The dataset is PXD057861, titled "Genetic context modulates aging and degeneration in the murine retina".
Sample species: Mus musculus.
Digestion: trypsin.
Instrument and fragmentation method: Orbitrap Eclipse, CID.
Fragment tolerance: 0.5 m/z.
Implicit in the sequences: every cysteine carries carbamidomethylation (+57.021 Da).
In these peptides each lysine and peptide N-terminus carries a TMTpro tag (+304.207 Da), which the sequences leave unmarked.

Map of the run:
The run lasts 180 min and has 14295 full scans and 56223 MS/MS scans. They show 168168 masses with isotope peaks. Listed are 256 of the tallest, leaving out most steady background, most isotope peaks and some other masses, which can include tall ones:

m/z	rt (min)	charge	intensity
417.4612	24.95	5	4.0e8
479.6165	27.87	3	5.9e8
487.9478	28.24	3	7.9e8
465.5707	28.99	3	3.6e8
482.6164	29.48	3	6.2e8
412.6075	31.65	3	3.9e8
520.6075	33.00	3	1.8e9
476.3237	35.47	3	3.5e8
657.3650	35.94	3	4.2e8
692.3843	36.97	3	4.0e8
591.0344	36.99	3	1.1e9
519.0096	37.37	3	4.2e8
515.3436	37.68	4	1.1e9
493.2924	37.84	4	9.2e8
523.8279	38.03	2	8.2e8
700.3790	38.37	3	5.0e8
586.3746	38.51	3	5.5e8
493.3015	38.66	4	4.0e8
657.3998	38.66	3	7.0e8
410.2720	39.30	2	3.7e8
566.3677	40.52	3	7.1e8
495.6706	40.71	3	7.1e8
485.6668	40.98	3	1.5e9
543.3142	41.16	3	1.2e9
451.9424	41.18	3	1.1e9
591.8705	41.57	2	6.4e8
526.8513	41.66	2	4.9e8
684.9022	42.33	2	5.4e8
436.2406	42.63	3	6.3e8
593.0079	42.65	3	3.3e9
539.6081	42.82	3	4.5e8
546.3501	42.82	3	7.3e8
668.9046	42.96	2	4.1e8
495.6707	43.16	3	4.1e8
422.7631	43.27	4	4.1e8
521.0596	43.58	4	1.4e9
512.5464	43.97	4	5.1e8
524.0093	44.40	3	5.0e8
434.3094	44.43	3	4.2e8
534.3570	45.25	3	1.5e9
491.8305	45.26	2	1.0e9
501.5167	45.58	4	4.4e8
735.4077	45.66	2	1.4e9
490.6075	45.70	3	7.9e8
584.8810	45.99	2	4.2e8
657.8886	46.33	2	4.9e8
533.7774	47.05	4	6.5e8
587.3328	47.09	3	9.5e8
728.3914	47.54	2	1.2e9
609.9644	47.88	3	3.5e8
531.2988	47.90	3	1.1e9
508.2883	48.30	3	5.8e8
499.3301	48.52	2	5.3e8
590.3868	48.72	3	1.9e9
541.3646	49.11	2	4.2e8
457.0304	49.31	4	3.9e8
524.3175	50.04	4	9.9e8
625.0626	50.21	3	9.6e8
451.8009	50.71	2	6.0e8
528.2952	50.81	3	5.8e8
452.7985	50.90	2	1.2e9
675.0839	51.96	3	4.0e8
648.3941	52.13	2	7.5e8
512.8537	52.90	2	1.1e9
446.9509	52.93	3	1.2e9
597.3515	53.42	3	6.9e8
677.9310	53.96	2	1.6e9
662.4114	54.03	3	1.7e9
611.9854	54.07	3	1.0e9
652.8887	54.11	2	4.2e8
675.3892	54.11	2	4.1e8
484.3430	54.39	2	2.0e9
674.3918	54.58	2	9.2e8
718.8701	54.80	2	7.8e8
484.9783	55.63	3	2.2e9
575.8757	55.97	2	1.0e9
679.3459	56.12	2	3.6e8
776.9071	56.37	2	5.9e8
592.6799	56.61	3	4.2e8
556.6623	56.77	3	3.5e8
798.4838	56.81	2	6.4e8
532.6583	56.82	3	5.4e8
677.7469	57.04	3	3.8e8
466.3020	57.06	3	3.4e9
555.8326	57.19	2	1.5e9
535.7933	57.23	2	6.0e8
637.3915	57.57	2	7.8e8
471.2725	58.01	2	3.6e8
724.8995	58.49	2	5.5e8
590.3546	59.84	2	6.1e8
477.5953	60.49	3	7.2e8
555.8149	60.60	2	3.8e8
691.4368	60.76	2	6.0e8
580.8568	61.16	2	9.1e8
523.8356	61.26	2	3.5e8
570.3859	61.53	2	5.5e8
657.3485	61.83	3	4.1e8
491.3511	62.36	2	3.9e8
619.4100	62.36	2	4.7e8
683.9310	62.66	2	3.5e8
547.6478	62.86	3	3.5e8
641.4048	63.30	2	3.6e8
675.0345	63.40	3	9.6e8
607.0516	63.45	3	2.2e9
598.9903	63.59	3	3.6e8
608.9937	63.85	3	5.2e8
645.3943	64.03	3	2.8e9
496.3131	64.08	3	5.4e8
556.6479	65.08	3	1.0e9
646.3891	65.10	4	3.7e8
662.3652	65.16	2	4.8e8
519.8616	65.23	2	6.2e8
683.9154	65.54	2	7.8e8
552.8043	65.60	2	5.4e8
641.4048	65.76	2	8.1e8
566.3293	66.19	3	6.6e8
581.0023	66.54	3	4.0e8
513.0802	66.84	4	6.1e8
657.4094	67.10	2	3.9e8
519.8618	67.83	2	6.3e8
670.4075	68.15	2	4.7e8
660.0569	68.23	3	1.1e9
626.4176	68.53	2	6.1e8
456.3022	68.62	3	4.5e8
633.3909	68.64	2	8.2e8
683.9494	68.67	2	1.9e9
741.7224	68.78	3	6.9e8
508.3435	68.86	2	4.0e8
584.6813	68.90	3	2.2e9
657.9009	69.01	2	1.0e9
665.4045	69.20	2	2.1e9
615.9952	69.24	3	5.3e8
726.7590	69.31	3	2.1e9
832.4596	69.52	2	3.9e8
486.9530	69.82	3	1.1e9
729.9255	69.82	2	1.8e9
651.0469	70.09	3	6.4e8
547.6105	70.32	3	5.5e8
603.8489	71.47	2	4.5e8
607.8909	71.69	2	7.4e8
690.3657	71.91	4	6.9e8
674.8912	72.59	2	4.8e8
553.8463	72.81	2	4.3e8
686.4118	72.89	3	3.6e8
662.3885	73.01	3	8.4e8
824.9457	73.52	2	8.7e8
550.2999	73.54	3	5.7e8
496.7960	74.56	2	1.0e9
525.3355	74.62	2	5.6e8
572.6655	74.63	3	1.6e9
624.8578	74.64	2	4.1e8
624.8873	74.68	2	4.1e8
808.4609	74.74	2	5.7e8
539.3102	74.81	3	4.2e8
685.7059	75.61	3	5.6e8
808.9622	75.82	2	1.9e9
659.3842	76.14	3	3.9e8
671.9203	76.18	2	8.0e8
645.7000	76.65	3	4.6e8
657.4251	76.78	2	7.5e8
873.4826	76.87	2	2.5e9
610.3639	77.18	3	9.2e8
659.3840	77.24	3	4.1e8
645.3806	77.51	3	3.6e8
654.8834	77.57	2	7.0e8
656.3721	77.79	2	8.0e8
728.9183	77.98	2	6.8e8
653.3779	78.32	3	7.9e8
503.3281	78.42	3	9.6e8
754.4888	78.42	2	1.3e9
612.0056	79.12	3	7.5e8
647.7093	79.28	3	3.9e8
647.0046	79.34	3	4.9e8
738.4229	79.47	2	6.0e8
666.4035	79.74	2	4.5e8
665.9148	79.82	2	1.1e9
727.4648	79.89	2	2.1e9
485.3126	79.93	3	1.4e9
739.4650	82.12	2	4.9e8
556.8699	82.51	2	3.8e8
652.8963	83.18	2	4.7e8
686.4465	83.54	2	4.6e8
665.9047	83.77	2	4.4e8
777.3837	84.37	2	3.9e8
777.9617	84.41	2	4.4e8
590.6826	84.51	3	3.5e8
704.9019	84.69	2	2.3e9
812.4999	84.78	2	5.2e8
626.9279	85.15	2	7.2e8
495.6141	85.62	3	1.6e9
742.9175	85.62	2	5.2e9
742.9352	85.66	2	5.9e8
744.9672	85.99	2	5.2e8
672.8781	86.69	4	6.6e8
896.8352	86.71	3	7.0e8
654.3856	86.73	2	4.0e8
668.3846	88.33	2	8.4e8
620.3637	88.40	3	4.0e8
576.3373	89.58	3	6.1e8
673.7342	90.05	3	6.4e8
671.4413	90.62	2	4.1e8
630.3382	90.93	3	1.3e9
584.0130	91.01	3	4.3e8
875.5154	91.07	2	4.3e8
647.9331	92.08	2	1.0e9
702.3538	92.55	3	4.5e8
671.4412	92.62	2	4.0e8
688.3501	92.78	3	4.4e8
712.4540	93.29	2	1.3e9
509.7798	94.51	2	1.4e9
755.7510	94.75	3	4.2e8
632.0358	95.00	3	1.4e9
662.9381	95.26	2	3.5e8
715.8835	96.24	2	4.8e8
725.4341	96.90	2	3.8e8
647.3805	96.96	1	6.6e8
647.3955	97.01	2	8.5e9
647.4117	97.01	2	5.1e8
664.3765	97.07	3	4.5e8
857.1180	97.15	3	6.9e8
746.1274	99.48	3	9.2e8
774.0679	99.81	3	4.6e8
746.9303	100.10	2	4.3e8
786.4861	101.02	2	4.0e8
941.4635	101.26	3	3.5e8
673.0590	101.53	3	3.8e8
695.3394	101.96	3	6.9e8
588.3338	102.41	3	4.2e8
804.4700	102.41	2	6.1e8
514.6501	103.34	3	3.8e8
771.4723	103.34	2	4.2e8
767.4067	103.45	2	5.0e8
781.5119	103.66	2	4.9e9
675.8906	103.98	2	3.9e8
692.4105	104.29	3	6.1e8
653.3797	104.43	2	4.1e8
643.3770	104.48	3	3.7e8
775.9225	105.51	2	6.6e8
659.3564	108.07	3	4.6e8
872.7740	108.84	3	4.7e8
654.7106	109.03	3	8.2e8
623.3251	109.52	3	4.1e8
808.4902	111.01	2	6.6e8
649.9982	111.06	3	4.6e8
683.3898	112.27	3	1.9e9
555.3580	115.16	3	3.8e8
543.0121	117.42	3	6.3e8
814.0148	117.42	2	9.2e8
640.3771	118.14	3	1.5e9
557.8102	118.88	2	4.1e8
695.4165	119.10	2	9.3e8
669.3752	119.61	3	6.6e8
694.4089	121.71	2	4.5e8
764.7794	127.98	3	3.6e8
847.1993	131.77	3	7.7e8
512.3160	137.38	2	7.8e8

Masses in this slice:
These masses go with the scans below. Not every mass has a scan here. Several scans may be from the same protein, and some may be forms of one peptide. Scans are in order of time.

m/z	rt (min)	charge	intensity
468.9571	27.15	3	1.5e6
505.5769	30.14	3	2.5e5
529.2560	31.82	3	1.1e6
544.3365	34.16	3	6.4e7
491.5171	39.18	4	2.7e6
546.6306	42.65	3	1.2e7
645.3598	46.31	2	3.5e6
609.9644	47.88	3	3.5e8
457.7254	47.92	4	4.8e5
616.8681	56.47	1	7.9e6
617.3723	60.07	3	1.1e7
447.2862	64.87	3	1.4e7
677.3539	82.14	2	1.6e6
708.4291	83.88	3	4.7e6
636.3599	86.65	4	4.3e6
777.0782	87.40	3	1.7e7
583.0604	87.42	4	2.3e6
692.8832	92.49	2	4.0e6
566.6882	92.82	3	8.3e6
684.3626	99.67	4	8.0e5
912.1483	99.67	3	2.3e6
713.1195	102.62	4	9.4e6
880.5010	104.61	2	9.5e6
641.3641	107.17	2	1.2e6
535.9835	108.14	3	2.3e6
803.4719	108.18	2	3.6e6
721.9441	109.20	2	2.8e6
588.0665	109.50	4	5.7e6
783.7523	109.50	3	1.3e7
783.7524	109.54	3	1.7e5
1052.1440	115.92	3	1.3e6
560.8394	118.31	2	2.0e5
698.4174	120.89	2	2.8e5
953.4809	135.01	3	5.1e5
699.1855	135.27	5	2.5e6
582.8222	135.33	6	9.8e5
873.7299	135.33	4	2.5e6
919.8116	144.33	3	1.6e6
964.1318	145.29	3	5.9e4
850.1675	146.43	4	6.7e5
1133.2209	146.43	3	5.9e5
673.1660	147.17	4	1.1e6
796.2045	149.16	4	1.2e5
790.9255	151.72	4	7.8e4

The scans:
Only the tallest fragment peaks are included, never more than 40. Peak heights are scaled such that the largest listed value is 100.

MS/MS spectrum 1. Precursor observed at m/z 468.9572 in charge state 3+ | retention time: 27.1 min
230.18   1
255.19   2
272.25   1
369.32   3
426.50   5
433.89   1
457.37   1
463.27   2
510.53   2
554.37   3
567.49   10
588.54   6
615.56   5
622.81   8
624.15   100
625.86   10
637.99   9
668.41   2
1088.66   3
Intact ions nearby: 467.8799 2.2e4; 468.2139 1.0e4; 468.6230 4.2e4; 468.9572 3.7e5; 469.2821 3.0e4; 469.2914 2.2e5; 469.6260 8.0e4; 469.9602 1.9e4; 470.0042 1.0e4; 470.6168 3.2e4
Putative peptide: KNPANPR (confidence 99%)
Protein: Solute carrier family 12 member 5 (Slc12a5, Q91V14)
Assigned peaks:
y2+	272.25
y4+	457.37
y5+	554.37
y6+	668.41
b2++	426.50
b4++	510.53
b5++	567.49

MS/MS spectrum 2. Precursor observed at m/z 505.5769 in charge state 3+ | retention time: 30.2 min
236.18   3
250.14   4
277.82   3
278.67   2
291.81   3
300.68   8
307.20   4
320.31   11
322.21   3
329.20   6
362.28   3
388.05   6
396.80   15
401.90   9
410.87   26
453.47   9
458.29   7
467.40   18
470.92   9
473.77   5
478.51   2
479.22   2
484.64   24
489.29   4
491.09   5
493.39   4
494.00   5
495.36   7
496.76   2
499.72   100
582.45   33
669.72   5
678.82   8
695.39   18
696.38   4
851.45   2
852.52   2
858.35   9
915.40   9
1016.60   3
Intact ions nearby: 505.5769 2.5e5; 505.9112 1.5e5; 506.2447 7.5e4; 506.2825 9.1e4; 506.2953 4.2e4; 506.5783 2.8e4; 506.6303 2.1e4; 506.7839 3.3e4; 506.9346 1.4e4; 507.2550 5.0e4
Putative peptide: GHTGYLSCCR (confidence 99%)
Protein: Guanine nucleotide-binding protein G(I)/G(S)/G(T) subunit beta-1 (Gnb1, P62874) (or a close relative)
Assigned peaks:
y3+	495.36
y4+	582.45
y5+	695.39
y6+	858.35
y7+	915.40
y8+	1016.60
b1+	362.28
b3++	300.68
b5++	410.87
b6++	467.40
b4-H2O++	320.31
b5-H2O++	401.90
p-H2O+++	499.72
y5+ M+1	696.38

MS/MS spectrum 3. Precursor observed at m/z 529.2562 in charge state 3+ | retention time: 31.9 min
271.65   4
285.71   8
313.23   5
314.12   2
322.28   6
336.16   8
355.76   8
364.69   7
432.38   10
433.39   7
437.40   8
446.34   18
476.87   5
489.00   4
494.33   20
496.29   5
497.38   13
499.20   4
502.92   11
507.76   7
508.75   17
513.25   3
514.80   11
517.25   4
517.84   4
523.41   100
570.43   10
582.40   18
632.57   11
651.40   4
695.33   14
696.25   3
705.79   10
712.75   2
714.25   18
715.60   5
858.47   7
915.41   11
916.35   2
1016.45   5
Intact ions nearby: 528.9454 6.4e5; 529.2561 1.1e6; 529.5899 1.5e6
Compared with scan 2, the neutral mass is about 71.04 Da heavier. The peaks in common include scan 2's y4+, y5+, y6+, y7+ and y8+. Moved by the same mass, divided by the ion's charge: scan 2's b1+ to 433.39 (b2+ here), b5++ to 446.34 (b6++ here), b6++ to 502.92 (b7++ here).
Putative peptide: AGHTGYLSCCR (confidence 99%)
Protein: Guanine nucleotide-binding protein G(I)/G(S)/G(T) subunit beta-1 (Gnb1, P62874)
Assigned peaks:
y4+	582.40
y5+	695.33
y6+	858.47
y7+	915.41
y8+	1016.45
y8++	508.75
b2+	433.39
b3+	570.43
b3++	285.71
b5++	364.69
b6++	446.34
b7++	502.92
b5-H2O++	355.76
b6-H2O++	437.40
p-H2O+++	523.41
y5+ M+1	696.25
y7+ M+1	916.35

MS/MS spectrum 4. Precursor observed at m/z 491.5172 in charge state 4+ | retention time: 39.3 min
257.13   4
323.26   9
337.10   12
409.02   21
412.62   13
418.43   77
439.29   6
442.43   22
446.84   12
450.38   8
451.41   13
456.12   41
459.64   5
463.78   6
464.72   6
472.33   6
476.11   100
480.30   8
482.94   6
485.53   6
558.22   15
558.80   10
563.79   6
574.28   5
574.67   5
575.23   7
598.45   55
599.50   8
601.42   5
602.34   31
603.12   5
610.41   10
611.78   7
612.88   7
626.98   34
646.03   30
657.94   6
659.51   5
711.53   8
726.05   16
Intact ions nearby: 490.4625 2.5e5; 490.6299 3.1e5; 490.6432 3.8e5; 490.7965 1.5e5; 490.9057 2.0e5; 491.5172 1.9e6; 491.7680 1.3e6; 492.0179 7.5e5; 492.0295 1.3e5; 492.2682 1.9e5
Putative peptide: HACANQEHIFK (confidence 99%)
Protein: Agrin (Agrn, A2ASQ1)
Assigned peaks:
y1+	451.41
y2+	598.45
y3+	711.53
y7++	610.41
y8++	646.03
y9++	726.05
b1+	442.43
b3++	337.10
b7++	558.22
b8++	626.98
b8+++	418.43
b9+++	456.12
y2+ M+1	599.50

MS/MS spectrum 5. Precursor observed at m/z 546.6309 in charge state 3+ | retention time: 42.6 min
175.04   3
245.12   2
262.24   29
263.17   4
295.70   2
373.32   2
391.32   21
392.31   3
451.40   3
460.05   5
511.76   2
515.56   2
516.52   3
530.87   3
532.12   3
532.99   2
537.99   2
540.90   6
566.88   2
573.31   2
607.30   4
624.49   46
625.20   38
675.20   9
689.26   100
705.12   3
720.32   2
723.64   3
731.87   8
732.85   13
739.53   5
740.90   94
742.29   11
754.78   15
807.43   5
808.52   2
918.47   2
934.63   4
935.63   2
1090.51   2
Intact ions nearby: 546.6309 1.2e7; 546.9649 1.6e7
Putative peptide: REIQSITDESR (confidence 99%)
Protein: Solute carrier family 12 member 5 (Slc12a5, Q91V14)
Assigned peaks:
y1+	175.04
y2+	262.24
y3+	391.32
y5+	607.30
y6+	720.32
y7+	807.43
b7++	566.88
b8++	624.49
b9++	689.26
b10++	732.85
y2-NH3+	245.12
y3-H2O+	373.32
b2-NH3+	573.31
p-H2O+++	540.90
y3+ M+1	392.31
y7+ M+1	808.52

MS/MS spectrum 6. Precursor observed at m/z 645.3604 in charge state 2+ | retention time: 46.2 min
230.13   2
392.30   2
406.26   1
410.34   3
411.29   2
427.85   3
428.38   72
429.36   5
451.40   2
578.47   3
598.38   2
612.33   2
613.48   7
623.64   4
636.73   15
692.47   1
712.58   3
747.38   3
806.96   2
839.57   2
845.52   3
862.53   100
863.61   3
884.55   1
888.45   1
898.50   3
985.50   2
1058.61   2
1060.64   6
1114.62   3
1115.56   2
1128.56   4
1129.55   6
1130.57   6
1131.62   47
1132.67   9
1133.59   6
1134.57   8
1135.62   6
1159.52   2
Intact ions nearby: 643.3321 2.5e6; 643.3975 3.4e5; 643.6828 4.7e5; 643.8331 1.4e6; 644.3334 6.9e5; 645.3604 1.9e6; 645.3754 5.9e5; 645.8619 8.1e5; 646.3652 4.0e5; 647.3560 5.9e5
Putative peptide: TNNIDPVGR (confidence 99%)
Protein: Guanine nucleotide-binding protein G(I)/G(S)/G(T) subunit beta-1 (Gnb1, P62874)
Assigned peaks:
y4+	428.38
b4+	747.38
b5+	862.53
b7+	1058.61
y4-H2O+	410.34
b5-NH3+	845.52
y4+ M+1	429.36
b5+ M+1	863.61

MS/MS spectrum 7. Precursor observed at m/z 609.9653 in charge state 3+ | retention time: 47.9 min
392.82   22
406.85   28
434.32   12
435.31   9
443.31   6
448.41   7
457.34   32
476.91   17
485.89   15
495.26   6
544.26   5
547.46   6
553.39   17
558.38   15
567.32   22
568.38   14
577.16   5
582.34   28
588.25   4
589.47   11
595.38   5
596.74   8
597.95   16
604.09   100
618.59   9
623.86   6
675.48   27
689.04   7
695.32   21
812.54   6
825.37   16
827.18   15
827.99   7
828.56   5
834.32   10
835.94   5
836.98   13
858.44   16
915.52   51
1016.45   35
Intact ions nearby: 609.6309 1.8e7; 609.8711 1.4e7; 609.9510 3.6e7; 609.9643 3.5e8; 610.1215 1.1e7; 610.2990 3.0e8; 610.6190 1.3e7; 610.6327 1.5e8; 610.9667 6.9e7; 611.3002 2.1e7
Compared with scan 3, the neutral mass is about 242.13 Da heavier. Recurring here: scan 3's y4+, y5+, y6+, y7+ and y8+. Moved by the same mass, divided by the ion's charge: that scan's b2+ to 675.48 (b4+ here), b3+ to 812.54 (b5+ here), b3++ to 406.85 (b5++ here), b5++ to 485.89 (b7++ here), b6++ to 567.32 (b8++ here).
Putative peptide: ELAGHTGYLSCCR (confidence 99%)
Protein: Guanine nucleotide-binding protein G(I)/G(S)/G(T) subunit beta-1 (Gnb1, P62874)
Assigned peaks:
y3+	495.26
y4+	582.34
y5+	695.32
y6+	858.44
y7+	915.52
y8+	1016.45
b1+	434.32
b2+	547.46
b3+	618.59
b4+	675.48
b5+	812.54
b5++	406.85
b6++	457.34
b7++	485.89
b8++	567.32
b9++	623.86
y12-H2O++	689.04
b6-H2O++	448.41
b7-H2O++	476.91
b8-H2O++	558.38
p-H2O+++	604.09

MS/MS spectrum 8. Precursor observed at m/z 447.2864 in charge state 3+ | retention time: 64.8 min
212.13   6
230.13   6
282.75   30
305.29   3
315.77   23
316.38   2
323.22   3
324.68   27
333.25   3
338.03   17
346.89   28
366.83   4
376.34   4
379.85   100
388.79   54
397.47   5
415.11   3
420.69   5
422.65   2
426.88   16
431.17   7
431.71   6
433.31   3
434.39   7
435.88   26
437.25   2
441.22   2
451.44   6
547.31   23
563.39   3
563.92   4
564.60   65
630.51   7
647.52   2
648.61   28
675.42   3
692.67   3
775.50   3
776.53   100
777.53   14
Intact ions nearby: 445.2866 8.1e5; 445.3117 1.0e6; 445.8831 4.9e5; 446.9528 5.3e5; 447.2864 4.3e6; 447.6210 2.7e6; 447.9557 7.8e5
Putative peptide: LETAGIK (confidence 40%); ETLAGLK (confidence 30%); DAAITLK (confidence 5%); something unlisted (confidence 25%)
Protein: Collagen alpha-1(VII) chain (Col7a1, Q63870), if the peptide is right
Assigned peaks for the leading candidate:
y1+	451.44
y2+	564.60
y2++	282.75
y4+	692.67
y4++	346.89
y5++	397.47
b2+	547.31
b3+	648.61
b5+	776.53
b5++	388.79
y1-NH3+	434.39
b3-H2O+	630.51
b5-H2O++	379.85
b5+ M+1	777.53

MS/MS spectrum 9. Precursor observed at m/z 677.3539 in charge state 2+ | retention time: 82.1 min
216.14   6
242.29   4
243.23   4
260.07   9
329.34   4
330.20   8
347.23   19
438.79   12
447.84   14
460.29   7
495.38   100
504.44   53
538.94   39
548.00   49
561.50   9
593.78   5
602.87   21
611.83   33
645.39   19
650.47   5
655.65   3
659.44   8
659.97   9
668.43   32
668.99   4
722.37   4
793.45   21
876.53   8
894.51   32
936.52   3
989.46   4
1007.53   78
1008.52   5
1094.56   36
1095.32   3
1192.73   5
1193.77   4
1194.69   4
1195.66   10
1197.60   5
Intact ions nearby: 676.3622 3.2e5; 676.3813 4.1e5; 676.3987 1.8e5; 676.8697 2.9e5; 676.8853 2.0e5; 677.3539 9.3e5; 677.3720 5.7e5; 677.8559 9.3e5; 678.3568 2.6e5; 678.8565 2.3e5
Putative peptide: ACADATLSQI (confidence 99%)
Protein: Guanine nucleotide-binding protein G(I)/G(S)/G(T) subunit beta-1 (Gnb1, P62874)
Assigned peaks:
y2+	260.07
y3+	347.23
y4+	460.29
y5+	561.50
b4+	722.37
b5+	793.45
b6+	894.51
b7+	1007.53
b8+	1094.56
y2-H2O+	242.29
y2-NH3+	243.23
y3-H2O+	329.34
y3-NH3+	330.20
b6-H2O+	876.53
b7-H2O+	989.46
p-H2O++	668.43
b7+ M+1	1008.52

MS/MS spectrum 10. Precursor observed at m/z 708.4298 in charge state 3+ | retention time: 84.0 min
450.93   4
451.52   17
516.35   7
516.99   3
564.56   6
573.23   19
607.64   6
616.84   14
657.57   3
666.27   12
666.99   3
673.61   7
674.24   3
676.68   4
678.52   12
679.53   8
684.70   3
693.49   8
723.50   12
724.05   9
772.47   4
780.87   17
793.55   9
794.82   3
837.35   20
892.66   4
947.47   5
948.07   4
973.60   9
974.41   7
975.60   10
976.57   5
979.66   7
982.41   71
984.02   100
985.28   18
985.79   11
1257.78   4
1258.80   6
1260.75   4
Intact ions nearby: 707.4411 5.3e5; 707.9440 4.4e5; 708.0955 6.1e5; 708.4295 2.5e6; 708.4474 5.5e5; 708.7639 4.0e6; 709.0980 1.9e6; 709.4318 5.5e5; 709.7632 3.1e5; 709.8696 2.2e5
Putative peptide: KYMLSVDNLK (confidence 99%)
Protein: Dynamin-1 (Dnm1, P39053)
Assigned peaks:
y1+	451.52
y2+	564.56
y3+	678.52
y4+	793.55
y5+	892.66
y6+	979.66
b2++	450.93
b3++	516.35
b4++	573.23
b5++	616.84
b6++	666.27
b7++	723.50
b8++	780.87
b9++	837.35

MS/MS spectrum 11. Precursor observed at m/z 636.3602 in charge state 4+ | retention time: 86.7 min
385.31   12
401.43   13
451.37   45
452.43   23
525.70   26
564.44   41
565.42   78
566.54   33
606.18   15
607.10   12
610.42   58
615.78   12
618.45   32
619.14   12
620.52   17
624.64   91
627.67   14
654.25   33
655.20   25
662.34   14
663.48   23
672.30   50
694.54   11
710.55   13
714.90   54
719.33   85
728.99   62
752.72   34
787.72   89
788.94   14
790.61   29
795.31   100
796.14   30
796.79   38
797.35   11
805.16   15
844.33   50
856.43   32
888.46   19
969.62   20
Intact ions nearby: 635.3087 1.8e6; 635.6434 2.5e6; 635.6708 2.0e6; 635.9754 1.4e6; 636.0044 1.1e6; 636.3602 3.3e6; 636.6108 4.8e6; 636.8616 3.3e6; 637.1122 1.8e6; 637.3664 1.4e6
Putative peptide: FLYQLHETEKEDLIR (confidence 99%)
Protein: U5 small nuclear ribonucleoprotein 200 kDa helicase (Snrnp200, Q6P4T2)
Assigned peaks:
y3+	401.43
y9++	719.33
y10++	787.72
y10+++	525.70
y11++	844.33
b2+	565.42
b4+	856.43
b5+	969.62
b7++	618.45
b12+++	714.90
b13+++	752.72
b2+ M+1	566.54

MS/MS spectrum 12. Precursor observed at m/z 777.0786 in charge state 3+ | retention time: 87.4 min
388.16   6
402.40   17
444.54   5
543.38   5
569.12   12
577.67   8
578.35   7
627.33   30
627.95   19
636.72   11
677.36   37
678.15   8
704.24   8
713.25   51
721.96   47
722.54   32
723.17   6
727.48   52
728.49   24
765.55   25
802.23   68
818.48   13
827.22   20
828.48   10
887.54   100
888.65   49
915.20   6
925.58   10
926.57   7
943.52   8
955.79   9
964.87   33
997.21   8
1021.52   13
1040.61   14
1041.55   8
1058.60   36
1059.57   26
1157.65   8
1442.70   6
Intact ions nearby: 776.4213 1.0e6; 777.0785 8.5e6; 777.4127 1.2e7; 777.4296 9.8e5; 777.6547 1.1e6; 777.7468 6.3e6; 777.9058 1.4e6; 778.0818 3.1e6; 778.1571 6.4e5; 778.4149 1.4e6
Putative peptide: AETAPLPTSVDDTPEVLNR (confidence 90%)
Protein: Phosphatidate cytidylyltransferase 2 (Cds2, Q99L43)
Assigned peaks:
y3+	402.40
y6+	727.48
y7+	828.48
y8+	943.52
y9+	1058.60
y10+	1157.65
y13+	1442.70
y13++	721.96
y15++	827.22
b4+	677.36
b6+	887.54
b6++	444.54
b8++	543.38
b10++	636.72
b13++	802.23
b15++	915.20
b16++	964.87
b17++	1021.52
y8-H2O+	925.58
y9-H2O+	1040.61
b10-H2O++	627.33
b16-H2O++	955.79
y6+ M+1	728.49
b6+ M+1	888.65
y9-H2O+ M+1	1041.55
y9+ M+1	1059.57

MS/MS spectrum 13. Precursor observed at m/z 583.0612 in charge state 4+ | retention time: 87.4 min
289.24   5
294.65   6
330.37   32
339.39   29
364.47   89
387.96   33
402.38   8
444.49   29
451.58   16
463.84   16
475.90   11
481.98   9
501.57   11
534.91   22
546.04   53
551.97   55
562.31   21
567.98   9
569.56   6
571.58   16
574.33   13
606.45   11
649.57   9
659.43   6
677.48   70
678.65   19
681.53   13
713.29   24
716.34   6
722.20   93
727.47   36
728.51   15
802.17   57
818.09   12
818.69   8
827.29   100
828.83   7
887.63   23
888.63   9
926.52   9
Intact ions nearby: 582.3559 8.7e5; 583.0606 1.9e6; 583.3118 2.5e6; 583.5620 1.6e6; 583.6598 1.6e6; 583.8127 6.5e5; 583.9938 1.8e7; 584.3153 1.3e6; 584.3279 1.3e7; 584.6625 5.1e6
The same neutral mass as scan 12, at another charge and at about the same time. Recurring here: that scan's b4+, b6+, b6++, b13++, y3+, y6+, y13++ and y15++.
Putative peptide: AETAPLPTSVDDTPEVLNR (confidence 90%)
Protein: Phosphatidate cytidylyltransferase 2 (Cds2, Q99L43)
Assigned peaks:
y2+	289.24
y3+	402.38
y4+	501.57
y6+	727.47
y6++	364.47
y13++	722.20
y15++	827.29
b3+	606.45
b4+	677.48
b5++	387.96
b6+	887.63
b6++	444.49
b13++	802.17
y8-NH3+	926.52
y15-H2O++	818.09
b4-H2O+	659.43
b4+ M+1	678.65
y6+ M+1	728.51
b6+ M+1	888.63

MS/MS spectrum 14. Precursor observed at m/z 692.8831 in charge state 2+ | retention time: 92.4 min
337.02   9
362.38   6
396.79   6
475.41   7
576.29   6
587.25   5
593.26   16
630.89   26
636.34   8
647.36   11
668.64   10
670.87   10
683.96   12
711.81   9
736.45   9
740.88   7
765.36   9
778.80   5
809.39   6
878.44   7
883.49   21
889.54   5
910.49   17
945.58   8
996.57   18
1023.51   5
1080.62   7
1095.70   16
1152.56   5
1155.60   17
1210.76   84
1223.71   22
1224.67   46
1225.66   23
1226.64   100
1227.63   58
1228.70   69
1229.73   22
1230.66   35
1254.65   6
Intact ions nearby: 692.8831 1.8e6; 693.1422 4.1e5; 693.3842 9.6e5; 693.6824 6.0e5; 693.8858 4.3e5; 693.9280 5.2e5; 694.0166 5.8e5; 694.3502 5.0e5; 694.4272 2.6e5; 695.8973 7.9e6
Putative peptide: GITCFLVDR (confidence 99%)
Protein: Short/branched chain specific acyl-CoA dehydrogenase, mitochondrial (Acadsb, Q9DBL1)
Assigned peaks:
y6+	809.39
y7+	910.49
y8+	1023.51
b1+	362.38
b2+	475.41
b3+	576.29
b4+	736.45
b5+	883.49
b6+	996.57
b7+	1095.70
b8+	1210.76
p-H2O++	683.96

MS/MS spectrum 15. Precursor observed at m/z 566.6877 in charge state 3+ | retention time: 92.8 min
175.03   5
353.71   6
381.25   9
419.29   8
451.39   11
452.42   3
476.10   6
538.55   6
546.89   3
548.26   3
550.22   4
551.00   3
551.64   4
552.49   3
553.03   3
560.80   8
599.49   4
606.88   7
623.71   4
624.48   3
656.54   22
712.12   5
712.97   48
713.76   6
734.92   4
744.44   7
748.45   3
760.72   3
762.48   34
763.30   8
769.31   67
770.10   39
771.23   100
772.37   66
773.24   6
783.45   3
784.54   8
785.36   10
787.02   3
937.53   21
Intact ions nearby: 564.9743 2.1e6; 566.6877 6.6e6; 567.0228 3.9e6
Putative peptide: NWRPQLLVLVR (confidence 99%)
Protein: Solute carrier family 12 member 5 (Slc12a5, Q91V14)
Assigned peaks:
y1+	175.03
y5+	599.49
y8+	937.53
b1+	419.29
b3++	381.25
b6++	550.22
b7++	606.88
b8++	656.54
b9++	712.97
b10++	762.48
p-H2O+++	560.80

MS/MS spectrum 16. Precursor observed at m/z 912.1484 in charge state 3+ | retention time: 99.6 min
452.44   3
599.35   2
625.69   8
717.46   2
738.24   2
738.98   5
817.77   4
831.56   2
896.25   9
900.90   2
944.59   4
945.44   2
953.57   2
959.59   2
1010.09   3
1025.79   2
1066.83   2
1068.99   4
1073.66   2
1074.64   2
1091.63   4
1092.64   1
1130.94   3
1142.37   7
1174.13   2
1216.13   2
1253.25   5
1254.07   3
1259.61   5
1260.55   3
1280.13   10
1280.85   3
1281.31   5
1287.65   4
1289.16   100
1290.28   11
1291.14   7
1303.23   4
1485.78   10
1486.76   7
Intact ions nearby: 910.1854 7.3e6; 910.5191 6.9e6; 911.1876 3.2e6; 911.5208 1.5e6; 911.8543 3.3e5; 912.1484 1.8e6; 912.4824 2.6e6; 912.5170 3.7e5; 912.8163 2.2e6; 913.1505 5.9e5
Putative peptide: FFSMKPEWENLNQSNVR (confidence 99%)
Protein: Solute carrier family 12 member 5 (Slc12a5, Q91V14)
Assigned peaks:
y6+	717.46
y8+	944.59
y9+	1073.66
y10+	1259.61
y12+	1485.78
y13++	959.59
y15++	1068.99
y16++	1142.37
b1+	452.44
b5++	625.69
b9++	896.25
b13++	1130.94
b16++	1280.85
y8+ M+1	945.44
y9+ M+1	1074.64
y10+ M+1	1260.55
y12+ M+1	1486.76

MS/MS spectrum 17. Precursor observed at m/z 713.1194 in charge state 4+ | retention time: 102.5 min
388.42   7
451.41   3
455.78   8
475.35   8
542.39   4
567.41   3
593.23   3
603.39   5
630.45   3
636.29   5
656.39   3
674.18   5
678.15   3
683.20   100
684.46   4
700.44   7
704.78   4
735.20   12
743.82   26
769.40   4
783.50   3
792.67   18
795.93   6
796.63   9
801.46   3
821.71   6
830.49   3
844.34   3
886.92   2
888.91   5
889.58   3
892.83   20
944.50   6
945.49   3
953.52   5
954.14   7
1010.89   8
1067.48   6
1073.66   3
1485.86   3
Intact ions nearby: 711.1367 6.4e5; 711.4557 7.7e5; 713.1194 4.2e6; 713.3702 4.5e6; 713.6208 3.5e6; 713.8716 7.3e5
Relative to scan 16, this peptide measures about 115.03 Da heavier. The peaks in common include that scan's y9+ and y12+. Shifted by that mass, divided by the ion's charge: scan 16's b1+ to 567.41 (b2+ here), b5++ to 683.20 (b6++ here), b9++ to 953.52 (b10++ here).
Putative peptide: DFFSMKPEWENLNQSNVR (confidence 99%)
Protein: Solute carrier family 12 member 5 (Slc12a5, Q91V14)
Assigned peaks:
y3+	388.42
y4+	475.35
y5+	603.39
y7+	830.49
y9+	1073.66
y10++	630.45
y12+	1485.86
y12++	743.82
b2+	567.41
b4+	801.46
b6++	683.20
b10++	953.52
b11++	1010.89
y6-NH3+	700.44
y12-NH3++	735.20
b4-H2O+	783.50

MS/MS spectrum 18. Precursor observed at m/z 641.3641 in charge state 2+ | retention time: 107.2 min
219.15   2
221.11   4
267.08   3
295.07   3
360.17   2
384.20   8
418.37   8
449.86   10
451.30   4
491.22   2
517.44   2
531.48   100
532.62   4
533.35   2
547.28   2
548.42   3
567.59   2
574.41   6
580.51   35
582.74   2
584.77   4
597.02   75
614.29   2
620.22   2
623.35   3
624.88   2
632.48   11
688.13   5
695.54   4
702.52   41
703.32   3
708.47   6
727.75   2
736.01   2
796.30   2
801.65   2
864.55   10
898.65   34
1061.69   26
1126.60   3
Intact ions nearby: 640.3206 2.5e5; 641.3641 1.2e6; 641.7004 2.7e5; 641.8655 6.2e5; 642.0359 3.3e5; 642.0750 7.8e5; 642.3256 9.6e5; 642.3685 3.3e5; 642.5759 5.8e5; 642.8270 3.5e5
Putative peptide: IGVGAPVYMA (confidence 99%)
Protein: Core histone macro-H2A.1 (Macroh2a1, Q9QZQ8)
Assigned peaks:
y2+	221.11
y3+	384.20
y5+	580.51
y7+	708.47
y9+	864.55
b1+	418.37
b3+	574.41
b5+	702.52
b7+	898.65
b8+	1061.69
p-H2O++	632.48

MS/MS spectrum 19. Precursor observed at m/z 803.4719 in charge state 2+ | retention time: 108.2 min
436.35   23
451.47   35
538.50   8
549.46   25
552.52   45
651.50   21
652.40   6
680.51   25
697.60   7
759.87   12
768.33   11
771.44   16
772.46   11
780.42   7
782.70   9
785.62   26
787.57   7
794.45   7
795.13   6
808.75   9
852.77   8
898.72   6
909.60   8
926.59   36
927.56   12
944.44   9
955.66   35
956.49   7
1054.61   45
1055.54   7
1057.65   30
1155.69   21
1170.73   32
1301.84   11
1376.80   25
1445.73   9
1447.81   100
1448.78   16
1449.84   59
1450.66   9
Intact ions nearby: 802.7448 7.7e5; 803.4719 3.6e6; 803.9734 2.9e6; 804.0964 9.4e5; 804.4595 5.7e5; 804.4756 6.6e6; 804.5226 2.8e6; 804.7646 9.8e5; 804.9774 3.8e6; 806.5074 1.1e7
Putative peptide: MLMQFVTK (confidence 99%)
Protein: Dynamin-1 (Dnm1, P39053)
Assigned peaks:
y1+	451.47
y2+	552.52
y3+	651.50
y5+	926.59
y6+	1057.65
y7+	1170.73
b1+	436.35
b2+	549.46
b3+	680.51
b5+	955.66
b6+	1054.61
b7+	1155.69
y5-NH3+	909.60
p-H2O++	794.45
y5+ M+1	927.56
b5+ M+1	956.49
b6+ M+1	1055.54

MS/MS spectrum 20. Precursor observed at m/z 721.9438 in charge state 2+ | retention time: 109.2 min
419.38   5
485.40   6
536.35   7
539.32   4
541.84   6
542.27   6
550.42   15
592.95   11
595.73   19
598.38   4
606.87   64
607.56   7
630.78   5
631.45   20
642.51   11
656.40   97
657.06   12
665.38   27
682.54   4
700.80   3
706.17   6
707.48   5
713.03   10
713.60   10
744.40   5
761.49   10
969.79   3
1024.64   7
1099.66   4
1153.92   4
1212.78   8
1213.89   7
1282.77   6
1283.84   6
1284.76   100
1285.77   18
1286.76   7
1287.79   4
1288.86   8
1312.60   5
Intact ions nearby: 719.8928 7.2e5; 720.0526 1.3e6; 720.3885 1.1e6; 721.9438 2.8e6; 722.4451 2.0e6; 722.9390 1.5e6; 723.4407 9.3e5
Against scan 15, this peptide measures about 255.17 Da lighter. The peaks in common include scan 15's b1+, b6++, b7++ and b8++. Shifted by that mass: that scan's y8+ to 682.54 (y6+ here).
Putative peptide: NWRPQLLVL (confidence 98%)
Protein: Solute carrier family 12 member 5 (Slc12a5, Q91V14) (or a close relative)
Assigned peaks:
y6+	682.54
y8+	1024.64
b1+	419.38
b3+	761.49
b6+	1099.66
b6++	550.42
b7+	1212.78
b7++	606.87
b8++	656.40
y6-NH3+	665.38
b3-NH3+	744.40
p-H2O++	713.03
b7+ M+1	1213.89

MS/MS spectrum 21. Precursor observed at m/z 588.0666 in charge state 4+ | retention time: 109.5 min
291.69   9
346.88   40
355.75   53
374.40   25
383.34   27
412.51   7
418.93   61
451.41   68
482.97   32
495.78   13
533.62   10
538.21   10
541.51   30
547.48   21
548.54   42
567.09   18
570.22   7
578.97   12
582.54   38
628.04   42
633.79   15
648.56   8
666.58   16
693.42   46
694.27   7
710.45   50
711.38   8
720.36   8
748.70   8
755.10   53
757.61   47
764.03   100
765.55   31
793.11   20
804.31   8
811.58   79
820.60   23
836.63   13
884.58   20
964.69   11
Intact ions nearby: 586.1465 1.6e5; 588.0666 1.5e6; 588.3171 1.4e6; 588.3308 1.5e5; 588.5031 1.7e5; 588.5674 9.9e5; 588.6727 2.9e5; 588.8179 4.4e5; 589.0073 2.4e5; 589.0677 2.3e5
Putative peptide: IFTVAQMDDNSIQMK (confidence 99%)
Protein: Solute carrier family 12 member 5 (Slc12a5, Q91V14) (or a close relative)
Assigned peaks:
y1+	451.41
y2+	582.54
y2++	291.69
y3+	710.45
y3++	355.75
y4++	412.51
y7++	570.22
y8++	628.04
y9++	693.42
y10++	757.61
y11++	793.11
b3+	666.58
b4+	765.55
b4++	383.34
b5+	836.63
b6+	964.69
b7++	548.54
b10++	720.36
b11++	764.03
b12++	820.60
b2-H2O+	547.48
b3-H2O+	648.56
b11-H2O++	755.10
b12-H2O++	811.58
y3+ M+1	711.38

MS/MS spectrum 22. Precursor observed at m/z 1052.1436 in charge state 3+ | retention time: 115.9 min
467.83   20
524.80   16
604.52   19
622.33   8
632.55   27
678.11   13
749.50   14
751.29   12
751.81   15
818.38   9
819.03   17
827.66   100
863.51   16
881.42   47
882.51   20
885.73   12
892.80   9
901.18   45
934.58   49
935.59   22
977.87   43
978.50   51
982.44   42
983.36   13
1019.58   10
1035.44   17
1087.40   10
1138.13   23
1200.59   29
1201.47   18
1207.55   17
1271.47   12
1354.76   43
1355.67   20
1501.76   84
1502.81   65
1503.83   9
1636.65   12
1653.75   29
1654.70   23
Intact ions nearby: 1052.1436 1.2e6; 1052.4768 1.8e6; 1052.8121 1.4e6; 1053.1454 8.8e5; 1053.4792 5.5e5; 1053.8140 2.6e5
Putative peptide: ESDINAICFFPNGNAFATGSDDATCR (confidence 90%)
Protein: Guanine nucleotide-binding protein G(I)/G(S)/G(T) subunit beta-1 (Gnb1, P62874)
Assigned peaks:
y5+	622.33
y8+	881.42
y9+	982.44
y11+	1200.59
y12+	1271.47
y16+	1653.75
y16++	827.66
y17++	901.18
b4+	749.50
b5+	863.51
b6+	934.58
b6++	467.83
b8+	1207.55
b8++	604.52
b9+	1354.76
b9++	678.11
b10+	1501.76
b13++	885.73
b15++	977.87
b17++	1087.40
y10-H2O+	1035.44
y16-H2O++	818.38
a7+	1019.58
y8+ M+1	882.51
b6+ M+1	935.59
y9+ M+1	983.36
y11+ M+1	1201.47
b9+ M+1	1355.67
b10+ M+1	1502.81
y16+ M+1	1654.70

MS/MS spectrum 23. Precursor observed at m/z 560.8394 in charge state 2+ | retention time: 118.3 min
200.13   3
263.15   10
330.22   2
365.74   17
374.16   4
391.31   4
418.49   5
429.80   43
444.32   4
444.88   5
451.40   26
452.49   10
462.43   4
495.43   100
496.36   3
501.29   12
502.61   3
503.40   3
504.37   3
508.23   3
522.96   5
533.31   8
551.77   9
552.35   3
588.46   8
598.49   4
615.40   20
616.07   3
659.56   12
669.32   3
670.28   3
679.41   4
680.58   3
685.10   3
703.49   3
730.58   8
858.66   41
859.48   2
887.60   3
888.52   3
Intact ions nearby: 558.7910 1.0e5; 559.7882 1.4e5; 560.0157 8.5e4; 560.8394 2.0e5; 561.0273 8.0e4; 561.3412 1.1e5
Putative peptide: IGIAAQML (confidence 99%)
Protein: Short/branched chain specific acyl-CoA dehydrogenase, mitochondrial (Acadsb, Q9DBL1)
Assigned peaks:
y2+	263.15
y3+	391.31
y4+	462.43
y5+	533.31
y7+	703.49
b1+	418.49
b3+	588.46
b4+	659.56
b5+	730.58
b6+	858.66
y4-H2O+	444.32
p-H2O++	551.77
b6+ M+1	859.48

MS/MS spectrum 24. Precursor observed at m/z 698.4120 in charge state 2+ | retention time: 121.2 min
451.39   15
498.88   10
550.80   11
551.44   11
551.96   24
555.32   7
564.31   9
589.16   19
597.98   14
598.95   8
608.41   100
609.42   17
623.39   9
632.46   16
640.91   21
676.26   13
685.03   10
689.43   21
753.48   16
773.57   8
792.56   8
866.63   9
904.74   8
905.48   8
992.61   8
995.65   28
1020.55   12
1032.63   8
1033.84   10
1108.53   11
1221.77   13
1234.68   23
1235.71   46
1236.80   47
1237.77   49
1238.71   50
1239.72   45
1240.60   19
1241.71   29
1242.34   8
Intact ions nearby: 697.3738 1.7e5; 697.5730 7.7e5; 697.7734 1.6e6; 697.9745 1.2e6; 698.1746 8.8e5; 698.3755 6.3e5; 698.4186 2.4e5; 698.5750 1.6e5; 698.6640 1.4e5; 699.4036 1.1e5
Putative peptide: AETFLELLR (confidence 90%)
Protein: Structure-specific endonuclease subunit SLX4 (Slx4, Q6P1D7)
Assigned peaks:
y8+	1020.55
b4+	753.48
b5+	866.63
b6+	995.65
b7+	1108.53
b8+	1221.77
y6-NH3+	773.57
p-H2O++	689.43

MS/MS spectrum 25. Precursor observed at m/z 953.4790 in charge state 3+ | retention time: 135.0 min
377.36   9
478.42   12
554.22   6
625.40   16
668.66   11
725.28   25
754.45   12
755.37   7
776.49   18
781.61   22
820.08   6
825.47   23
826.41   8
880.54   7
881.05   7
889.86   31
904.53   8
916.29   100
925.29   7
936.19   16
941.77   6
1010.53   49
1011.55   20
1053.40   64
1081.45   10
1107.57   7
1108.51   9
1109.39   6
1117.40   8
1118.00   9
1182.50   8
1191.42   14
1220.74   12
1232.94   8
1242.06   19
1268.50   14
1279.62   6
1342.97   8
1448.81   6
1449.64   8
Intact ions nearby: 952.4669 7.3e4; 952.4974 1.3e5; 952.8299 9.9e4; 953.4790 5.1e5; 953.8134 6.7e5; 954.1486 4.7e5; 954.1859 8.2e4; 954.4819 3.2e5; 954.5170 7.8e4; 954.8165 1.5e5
Putative peptide: IDNEPAYLDILDTAGQAEFTAMR (confidence 99%)
Protein: GTP-binding protein Rit2 (Rit2, P70425)
Assigned peaks:
y3+	377.36
y4+	478.42
y5+	625.40
y6+	754.45
y7+	825.47
y9+	1010.53
y10+	1081.45
y15++	820.08
b4+	776.49
b7+	1107.57
b8+	1220.74
b9++	668.66
b10+	1448.81
b11++	781.61
b13++	889.86
b14++	925.29
b17++	1053.40
b18++	1118.00
b19++	1191.42
b20++	1242.06
b22++	1342.97
y12-H2O+	1279.62
b13-H2O++	880.54
b14-H2O++	916.29
b20-H2O++	1232.94
b21-H2O++	1268.50
y6+ M+1	755.37
y7+ M+1	826.41
y9+ M+1	1011.55

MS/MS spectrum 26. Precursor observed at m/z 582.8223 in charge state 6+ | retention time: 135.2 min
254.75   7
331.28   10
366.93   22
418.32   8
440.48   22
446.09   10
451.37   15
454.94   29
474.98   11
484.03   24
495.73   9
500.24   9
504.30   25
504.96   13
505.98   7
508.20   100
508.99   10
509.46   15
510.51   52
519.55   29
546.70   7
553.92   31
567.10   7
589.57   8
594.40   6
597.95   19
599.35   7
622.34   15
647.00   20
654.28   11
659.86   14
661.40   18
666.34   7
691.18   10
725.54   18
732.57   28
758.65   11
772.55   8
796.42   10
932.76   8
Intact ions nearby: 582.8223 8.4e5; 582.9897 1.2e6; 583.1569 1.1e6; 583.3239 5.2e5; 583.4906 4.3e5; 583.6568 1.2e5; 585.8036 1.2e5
Putative peptide: LQDAFSAIGQNADLDLPQIAVVGGQSAGK (confidence 90%)
Protein: Dynamin-1 (Dnm1, P39053)
Assigned peaks:
y1+	451.37
y2+	508.20
y2++	254.75
y4+	666.34
y7++	454.94
y8++	504.30
y9++	553.92
y10++	589.57
y13++	758.65
b1+	418.32
b3+	661.40
b4+	732.57
b15++	932.76

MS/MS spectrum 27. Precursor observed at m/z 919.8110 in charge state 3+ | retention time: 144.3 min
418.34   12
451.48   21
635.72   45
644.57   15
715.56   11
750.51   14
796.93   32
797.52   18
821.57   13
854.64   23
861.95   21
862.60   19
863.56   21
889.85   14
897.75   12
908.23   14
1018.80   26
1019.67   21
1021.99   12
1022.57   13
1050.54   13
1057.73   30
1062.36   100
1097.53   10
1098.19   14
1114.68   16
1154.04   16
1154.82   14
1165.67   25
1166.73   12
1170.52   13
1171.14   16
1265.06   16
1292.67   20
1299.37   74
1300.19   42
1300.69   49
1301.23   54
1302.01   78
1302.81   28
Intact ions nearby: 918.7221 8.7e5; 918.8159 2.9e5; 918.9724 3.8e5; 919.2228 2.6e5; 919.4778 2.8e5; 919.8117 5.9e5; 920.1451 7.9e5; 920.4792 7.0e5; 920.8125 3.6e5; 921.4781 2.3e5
Putative peptide: LLLAGYDDFNCNVWDALK plus a sodium ion in place of a proton (+21.982 Da), site not determined (confidence 40%); something unlisted (confidence 60%)
Protein: Guanine nucleotide-binding protein G(I)/G(S)/G(T) subunit beta-1 (Gnb1, P62874), if the peptide is right
Assigned peaks:
y1+	451.48
y3+	635.72
y6+	1057.73
y10++	796.93
y11++	854.64
y14++	1021.99
y17++	1170.52
b1+	418.34
b3+	644.57
b4+	715.56
b8+	1165.67
b15++	1062.36
b16++	1097.53
b17++	1154.04
b8+ M+1	1166.73

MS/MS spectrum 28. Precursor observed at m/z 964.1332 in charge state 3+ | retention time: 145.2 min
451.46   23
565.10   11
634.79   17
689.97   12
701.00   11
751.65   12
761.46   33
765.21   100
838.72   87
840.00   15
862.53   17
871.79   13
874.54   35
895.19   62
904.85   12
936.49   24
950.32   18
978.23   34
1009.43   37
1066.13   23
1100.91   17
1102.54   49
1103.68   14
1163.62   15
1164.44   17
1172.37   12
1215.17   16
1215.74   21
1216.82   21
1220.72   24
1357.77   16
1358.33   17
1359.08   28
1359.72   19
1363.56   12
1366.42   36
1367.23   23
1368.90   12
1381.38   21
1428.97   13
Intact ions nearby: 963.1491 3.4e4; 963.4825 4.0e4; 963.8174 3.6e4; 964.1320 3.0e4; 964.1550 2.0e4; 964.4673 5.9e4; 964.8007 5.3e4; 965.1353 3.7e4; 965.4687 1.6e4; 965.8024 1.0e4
Putative peptide: NRN[+0.9840]GDENYMEFLEVLTEQLDR (confidence 70%); N[+0.9840]RNGDENYMEFLEVLTEQLDR (confidence 25%)
Protein: Solute carrier family 12 member 5 (Slc12a5, Q91V14)
Assigned peaks for the leading candidate:
y6+	761.46
y7+	874.54
y9+	1102.54
y10+	1215.74
y18++	1100.91
b5+	862.53
b8++	634.79
b10++	765.21
b11++	838.72
b12++	895.19
b14++	1009.43
b20++	1359.08
y9+ M+1	1103.68

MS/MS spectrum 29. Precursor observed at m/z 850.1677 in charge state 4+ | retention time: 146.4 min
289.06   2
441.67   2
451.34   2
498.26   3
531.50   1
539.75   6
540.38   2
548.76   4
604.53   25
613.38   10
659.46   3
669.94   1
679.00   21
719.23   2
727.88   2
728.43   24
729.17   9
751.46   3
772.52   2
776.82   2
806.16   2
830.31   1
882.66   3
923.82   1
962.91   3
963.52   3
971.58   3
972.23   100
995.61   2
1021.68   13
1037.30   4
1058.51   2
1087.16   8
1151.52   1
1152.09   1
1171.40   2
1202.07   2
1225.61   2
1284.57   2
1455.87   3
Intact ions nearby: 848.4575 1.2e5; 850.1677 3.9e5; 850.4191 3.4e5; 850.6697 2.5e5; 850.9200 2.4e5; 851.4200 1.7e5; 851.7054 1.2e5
Putative peptide: VMSEMLTEMVPGQEDSSDLELLQELNR (confidence 90%)
Protein: TOM1-like protein 2 (Tom1l2, Q5SRX1)
Assigned peaks:
y5+	659.46
y6+	772.52
y17++	972.23
y18++	1021.68
y19++	1087.16
b4+	751.46
b5+	882.66
b6+	995.61
b8++	613.38
b9++	679.00
b10+	1455.87
b10++	728.43
b3-H2O+	604.53

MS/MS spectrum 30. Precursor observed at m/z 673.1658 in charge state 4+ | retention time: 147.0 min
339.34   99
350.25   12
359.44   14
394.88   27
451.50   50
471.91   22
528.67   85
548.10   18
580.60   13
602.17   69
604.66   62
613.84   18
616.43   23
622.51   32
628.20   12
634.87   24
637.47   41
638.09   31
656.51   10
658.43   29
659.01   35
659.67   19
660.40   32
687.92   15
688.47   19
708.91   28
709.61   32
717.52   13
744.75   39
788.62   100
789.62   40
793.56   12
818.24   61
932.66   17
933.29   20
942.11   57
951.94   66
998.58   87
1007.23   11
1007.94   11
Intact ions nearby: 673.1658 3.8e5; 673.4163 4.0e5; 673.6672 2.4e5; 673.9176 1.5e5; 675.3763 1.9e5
Putative peptide: VVTIAPGLFATPLLTTLPEK (confidence 99%)
Protein: 3-hydroxyacyl-CoA dehydrogenase type-2 (Hsd17b10, A2AFQ2)
Assigned peaks:
y1+	451.50
y2+	580.60
y3++	339.34
y9++	658.43
y10++	708.91
y11++	744.75
y12++	818.24
y15++	951.94
b3+	604.66
b4+	717.52
b5+	788.62
b10++	637.47
b11++	687.92
b17++	1007.23
b5+ M+1	789.62

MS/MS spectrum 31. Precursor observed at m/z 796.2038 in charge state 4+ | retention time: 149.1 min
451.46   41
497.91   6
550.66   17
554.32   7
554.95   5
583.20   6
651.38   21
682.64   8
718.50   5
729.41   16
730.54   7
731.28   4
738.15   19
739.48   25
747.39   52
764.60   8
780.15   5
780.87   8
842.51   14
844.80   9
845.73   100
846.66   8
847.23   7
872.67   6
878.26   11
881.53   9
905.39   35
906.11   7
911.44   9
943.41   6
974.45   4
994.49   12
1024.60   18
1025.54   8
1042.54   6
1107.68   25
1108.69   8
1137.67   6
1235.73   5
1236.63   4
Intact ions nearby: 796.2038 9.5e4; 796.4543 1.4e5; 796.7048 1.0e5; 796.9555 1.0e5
Putative peptide: DQVAYLIQQNVIPPFCNLLTVK (confidence 90%)
Protein: Importin subunit alpha-3 (Kpna4, O35343)
Assigned peaks:
y1+	451.46
y2+	550.66
y3+	651.38
y4+	764.60
b4+	718.50
b5+	881.53
b6+	994.49
b7+	1107.68
b8+	1235.73
b10++	739.48
b12++	845.73
b11-H2O++	780.15
b7+ M+1	1108.69
b8+ M+1	1236.63

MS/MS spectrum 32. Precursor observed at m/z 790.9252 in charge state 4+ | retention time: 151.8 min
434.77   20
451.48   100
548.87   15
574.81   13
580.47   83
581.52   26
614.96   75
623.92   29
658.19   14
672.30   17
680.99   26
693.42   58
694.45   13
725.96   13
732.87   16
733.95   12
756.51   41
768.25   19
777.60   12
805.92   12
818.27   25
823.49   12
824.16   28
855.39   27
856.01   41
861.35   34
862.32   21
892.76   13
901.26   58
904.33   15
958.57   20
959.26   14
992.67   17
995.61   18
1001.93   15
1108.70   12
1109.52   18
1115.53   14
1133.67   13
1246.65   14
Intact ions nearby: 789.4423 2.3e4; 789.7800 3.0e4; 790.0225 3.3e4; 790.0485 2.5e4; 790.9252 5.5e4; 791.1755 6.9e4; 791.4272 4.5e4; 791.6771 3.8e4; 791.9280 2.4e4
Putative peptide: MVYSTCSLNPVEDEAVIAALLEK (confidence 90%)
Protein: RNA cytosine C(5)-methyltransferase NSUN2 (Nsun2, Q1HFZ0)
Assigned peaks:
y1+	451.48
y2+	580.47
y3+	693.42
b7+	1133.67
b8+	1246.65
b7-H2O+	1115.53
y10++ or b9++	680.99
y14++ or b13++	901.26
y2+ M+1	581.52
y3+ M+1	694.45

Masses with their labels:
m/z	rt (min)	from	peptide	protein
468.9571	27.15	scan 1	KNPANPR	Slc12a5
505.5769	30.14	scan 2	GHTGYLSCCR	Gnb1 (or a close relative)
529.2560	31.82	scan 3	AGHTGYLSCCR	Gnb1
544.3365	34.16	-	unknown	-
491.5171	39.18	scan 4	HACANQEHIFK	Agrn
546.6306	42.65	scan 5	REIQSITDESR	Slc12a5
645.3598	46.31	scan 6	TNNIDPVGR	Gnb1
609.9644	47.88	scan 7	ELAGHTGYLSCCR	Gnb1
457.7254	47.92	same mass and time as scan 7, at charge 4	ELAGHTGYLSCCR	Gnb1
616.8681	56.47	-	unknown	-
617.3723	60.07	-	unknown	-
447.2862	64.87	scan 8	LETAGIK (only a guess)	Col7a1, if the peptide is right
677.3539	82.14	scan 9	ACADATLSQI	Gnb1
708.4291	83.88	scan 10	KYMLSVDNLK	Dnm1
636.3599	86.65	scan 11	FLYQLHETEKEDLIR	Snrnp200
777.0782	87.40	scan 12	AETAPLPTSVDDTPEVLNR	Cds2
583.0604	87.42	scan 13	AETAPLPTSVDDTPEVLNR	Cds2
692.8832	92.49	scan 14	GITCFLVDR	Acadsb
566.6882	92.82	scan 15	NWRPQLLVLVR	Slc12a5
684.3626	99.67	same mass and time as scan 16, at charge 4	FFSMKPEWENLNQSNVR	Slc12a5
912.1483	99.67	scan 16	FFSMKPEWENLNQSNVR	Slc12a5
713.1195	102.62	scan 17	DFFSMKPEWENLNQSNVR	Slc12a5
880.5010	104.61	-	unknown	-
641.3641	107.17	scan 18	IGVGAPVYMA	Macroh2a1
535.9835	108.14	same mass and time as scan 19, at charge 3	MLMQFVTK	Dnm1
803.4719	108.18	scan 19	MLMQFVTK	Dnm1
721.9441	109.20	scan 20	NWRPQLLVL	Slc12a5 (or a close relative)
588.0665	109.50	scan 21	IFTVAQMDDNSIQMK	Slc12a5 (or a close relative)
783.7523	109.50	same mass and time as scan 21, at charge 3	IFTVAQMDDNSIQMK	Slc12a5 (or a close relative)
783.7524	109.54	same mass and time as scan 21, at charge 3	IFTVAQMDDNSIQMK	Slc12a5 (or a close relative)
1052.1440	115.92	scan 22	ESDINAICFFPNGNAFATGSDDATCR	Gnb1
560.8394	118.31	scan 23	IGIAAQML	Acadsb
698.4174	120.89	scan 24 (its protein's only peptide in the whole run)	AETFLELLR	Slx4 (rests on one peptide)
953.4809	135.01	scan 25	IDNEPAYLDILDTAGQAEFTAMR	Rit2
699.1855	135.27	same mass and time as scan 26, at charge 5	LQDAFSAIGQNADLDLPQIAVVGGQSAGK	Dnm1
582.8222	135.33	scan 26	LQDAFSAIGQNADLDLPQIAVVGGQSAGK	Dnm1
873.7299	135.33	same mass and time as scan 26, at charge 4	LQDAFSAIGQNADLDLPQIAVVGGQSAGK	Dnm1
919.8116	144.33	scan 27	LLLAGYDDFNCNVWDALK, carrying a sodium ion in place of a proton (+21.982 Da) at an undetermined site (only a guess)	Gnb1, if the peptide is right
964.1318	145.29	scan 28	NRN[+0.9840]GDENYMEFLEVLTEQLDR (site uncertain)	Slc12a5
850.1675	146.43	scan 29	VMSEMLTEMVPGQEDSSDLELLQELNR	Tom1l2
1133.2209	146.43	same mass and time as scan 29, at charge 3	VMSEMLTEMVPGQEDSSDLELLQELNR	Tom1l2
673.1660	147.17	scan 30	VVTIAPGLFATPLLTTLPEK	Hsd17b10
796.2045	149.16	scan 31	DQVAYLIQQNVIPPFCNLLTVK	Kpna4
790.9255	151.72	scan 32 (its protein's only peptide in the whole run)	MVYSTCSLNPVEDEAVIAALLEK	Nsun2 (rests on one peptide)

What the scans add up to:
- Scans 1, 5, 15, 16, 17, 20, 21 and 28: 8 peptides of Solute carrier family 12 member 5 (Slc12a5, Q91V14). These scans cover residues 692-702, 881-895, 951-961, 967-973, 1053-1070 and 1102-1122 of its 1138 residues. 2 of the peptides could also come from a close relative.
- Scans 2, 3, 6, 7, 9 and 22: 6 peptides of Guanine nucleotide-binding protein G(I)/G(S)/G(T) subunit beta-1 (Gnb1, P62874). These scans cover residues 24-42, 138-150 and 226-251 of its 340 residues. 1 of the peptides could also come from a close relative. Scan 27 may belong here too.
- Scans 10, 19 and 26: 3 peptides of Dynamin-1 (Dnm1, P39053). These scans cover residues 16-44, 159-166 and 562-571 of its 867 residues.
- Scans 14 and 23: 2 peptides of Short/branched chain specific acyl-CoA dehydrogenase, mitochondrial (Acadsb, Q9DBL1). These scans cover residues 231-239 and 295-302 of its 432 residues.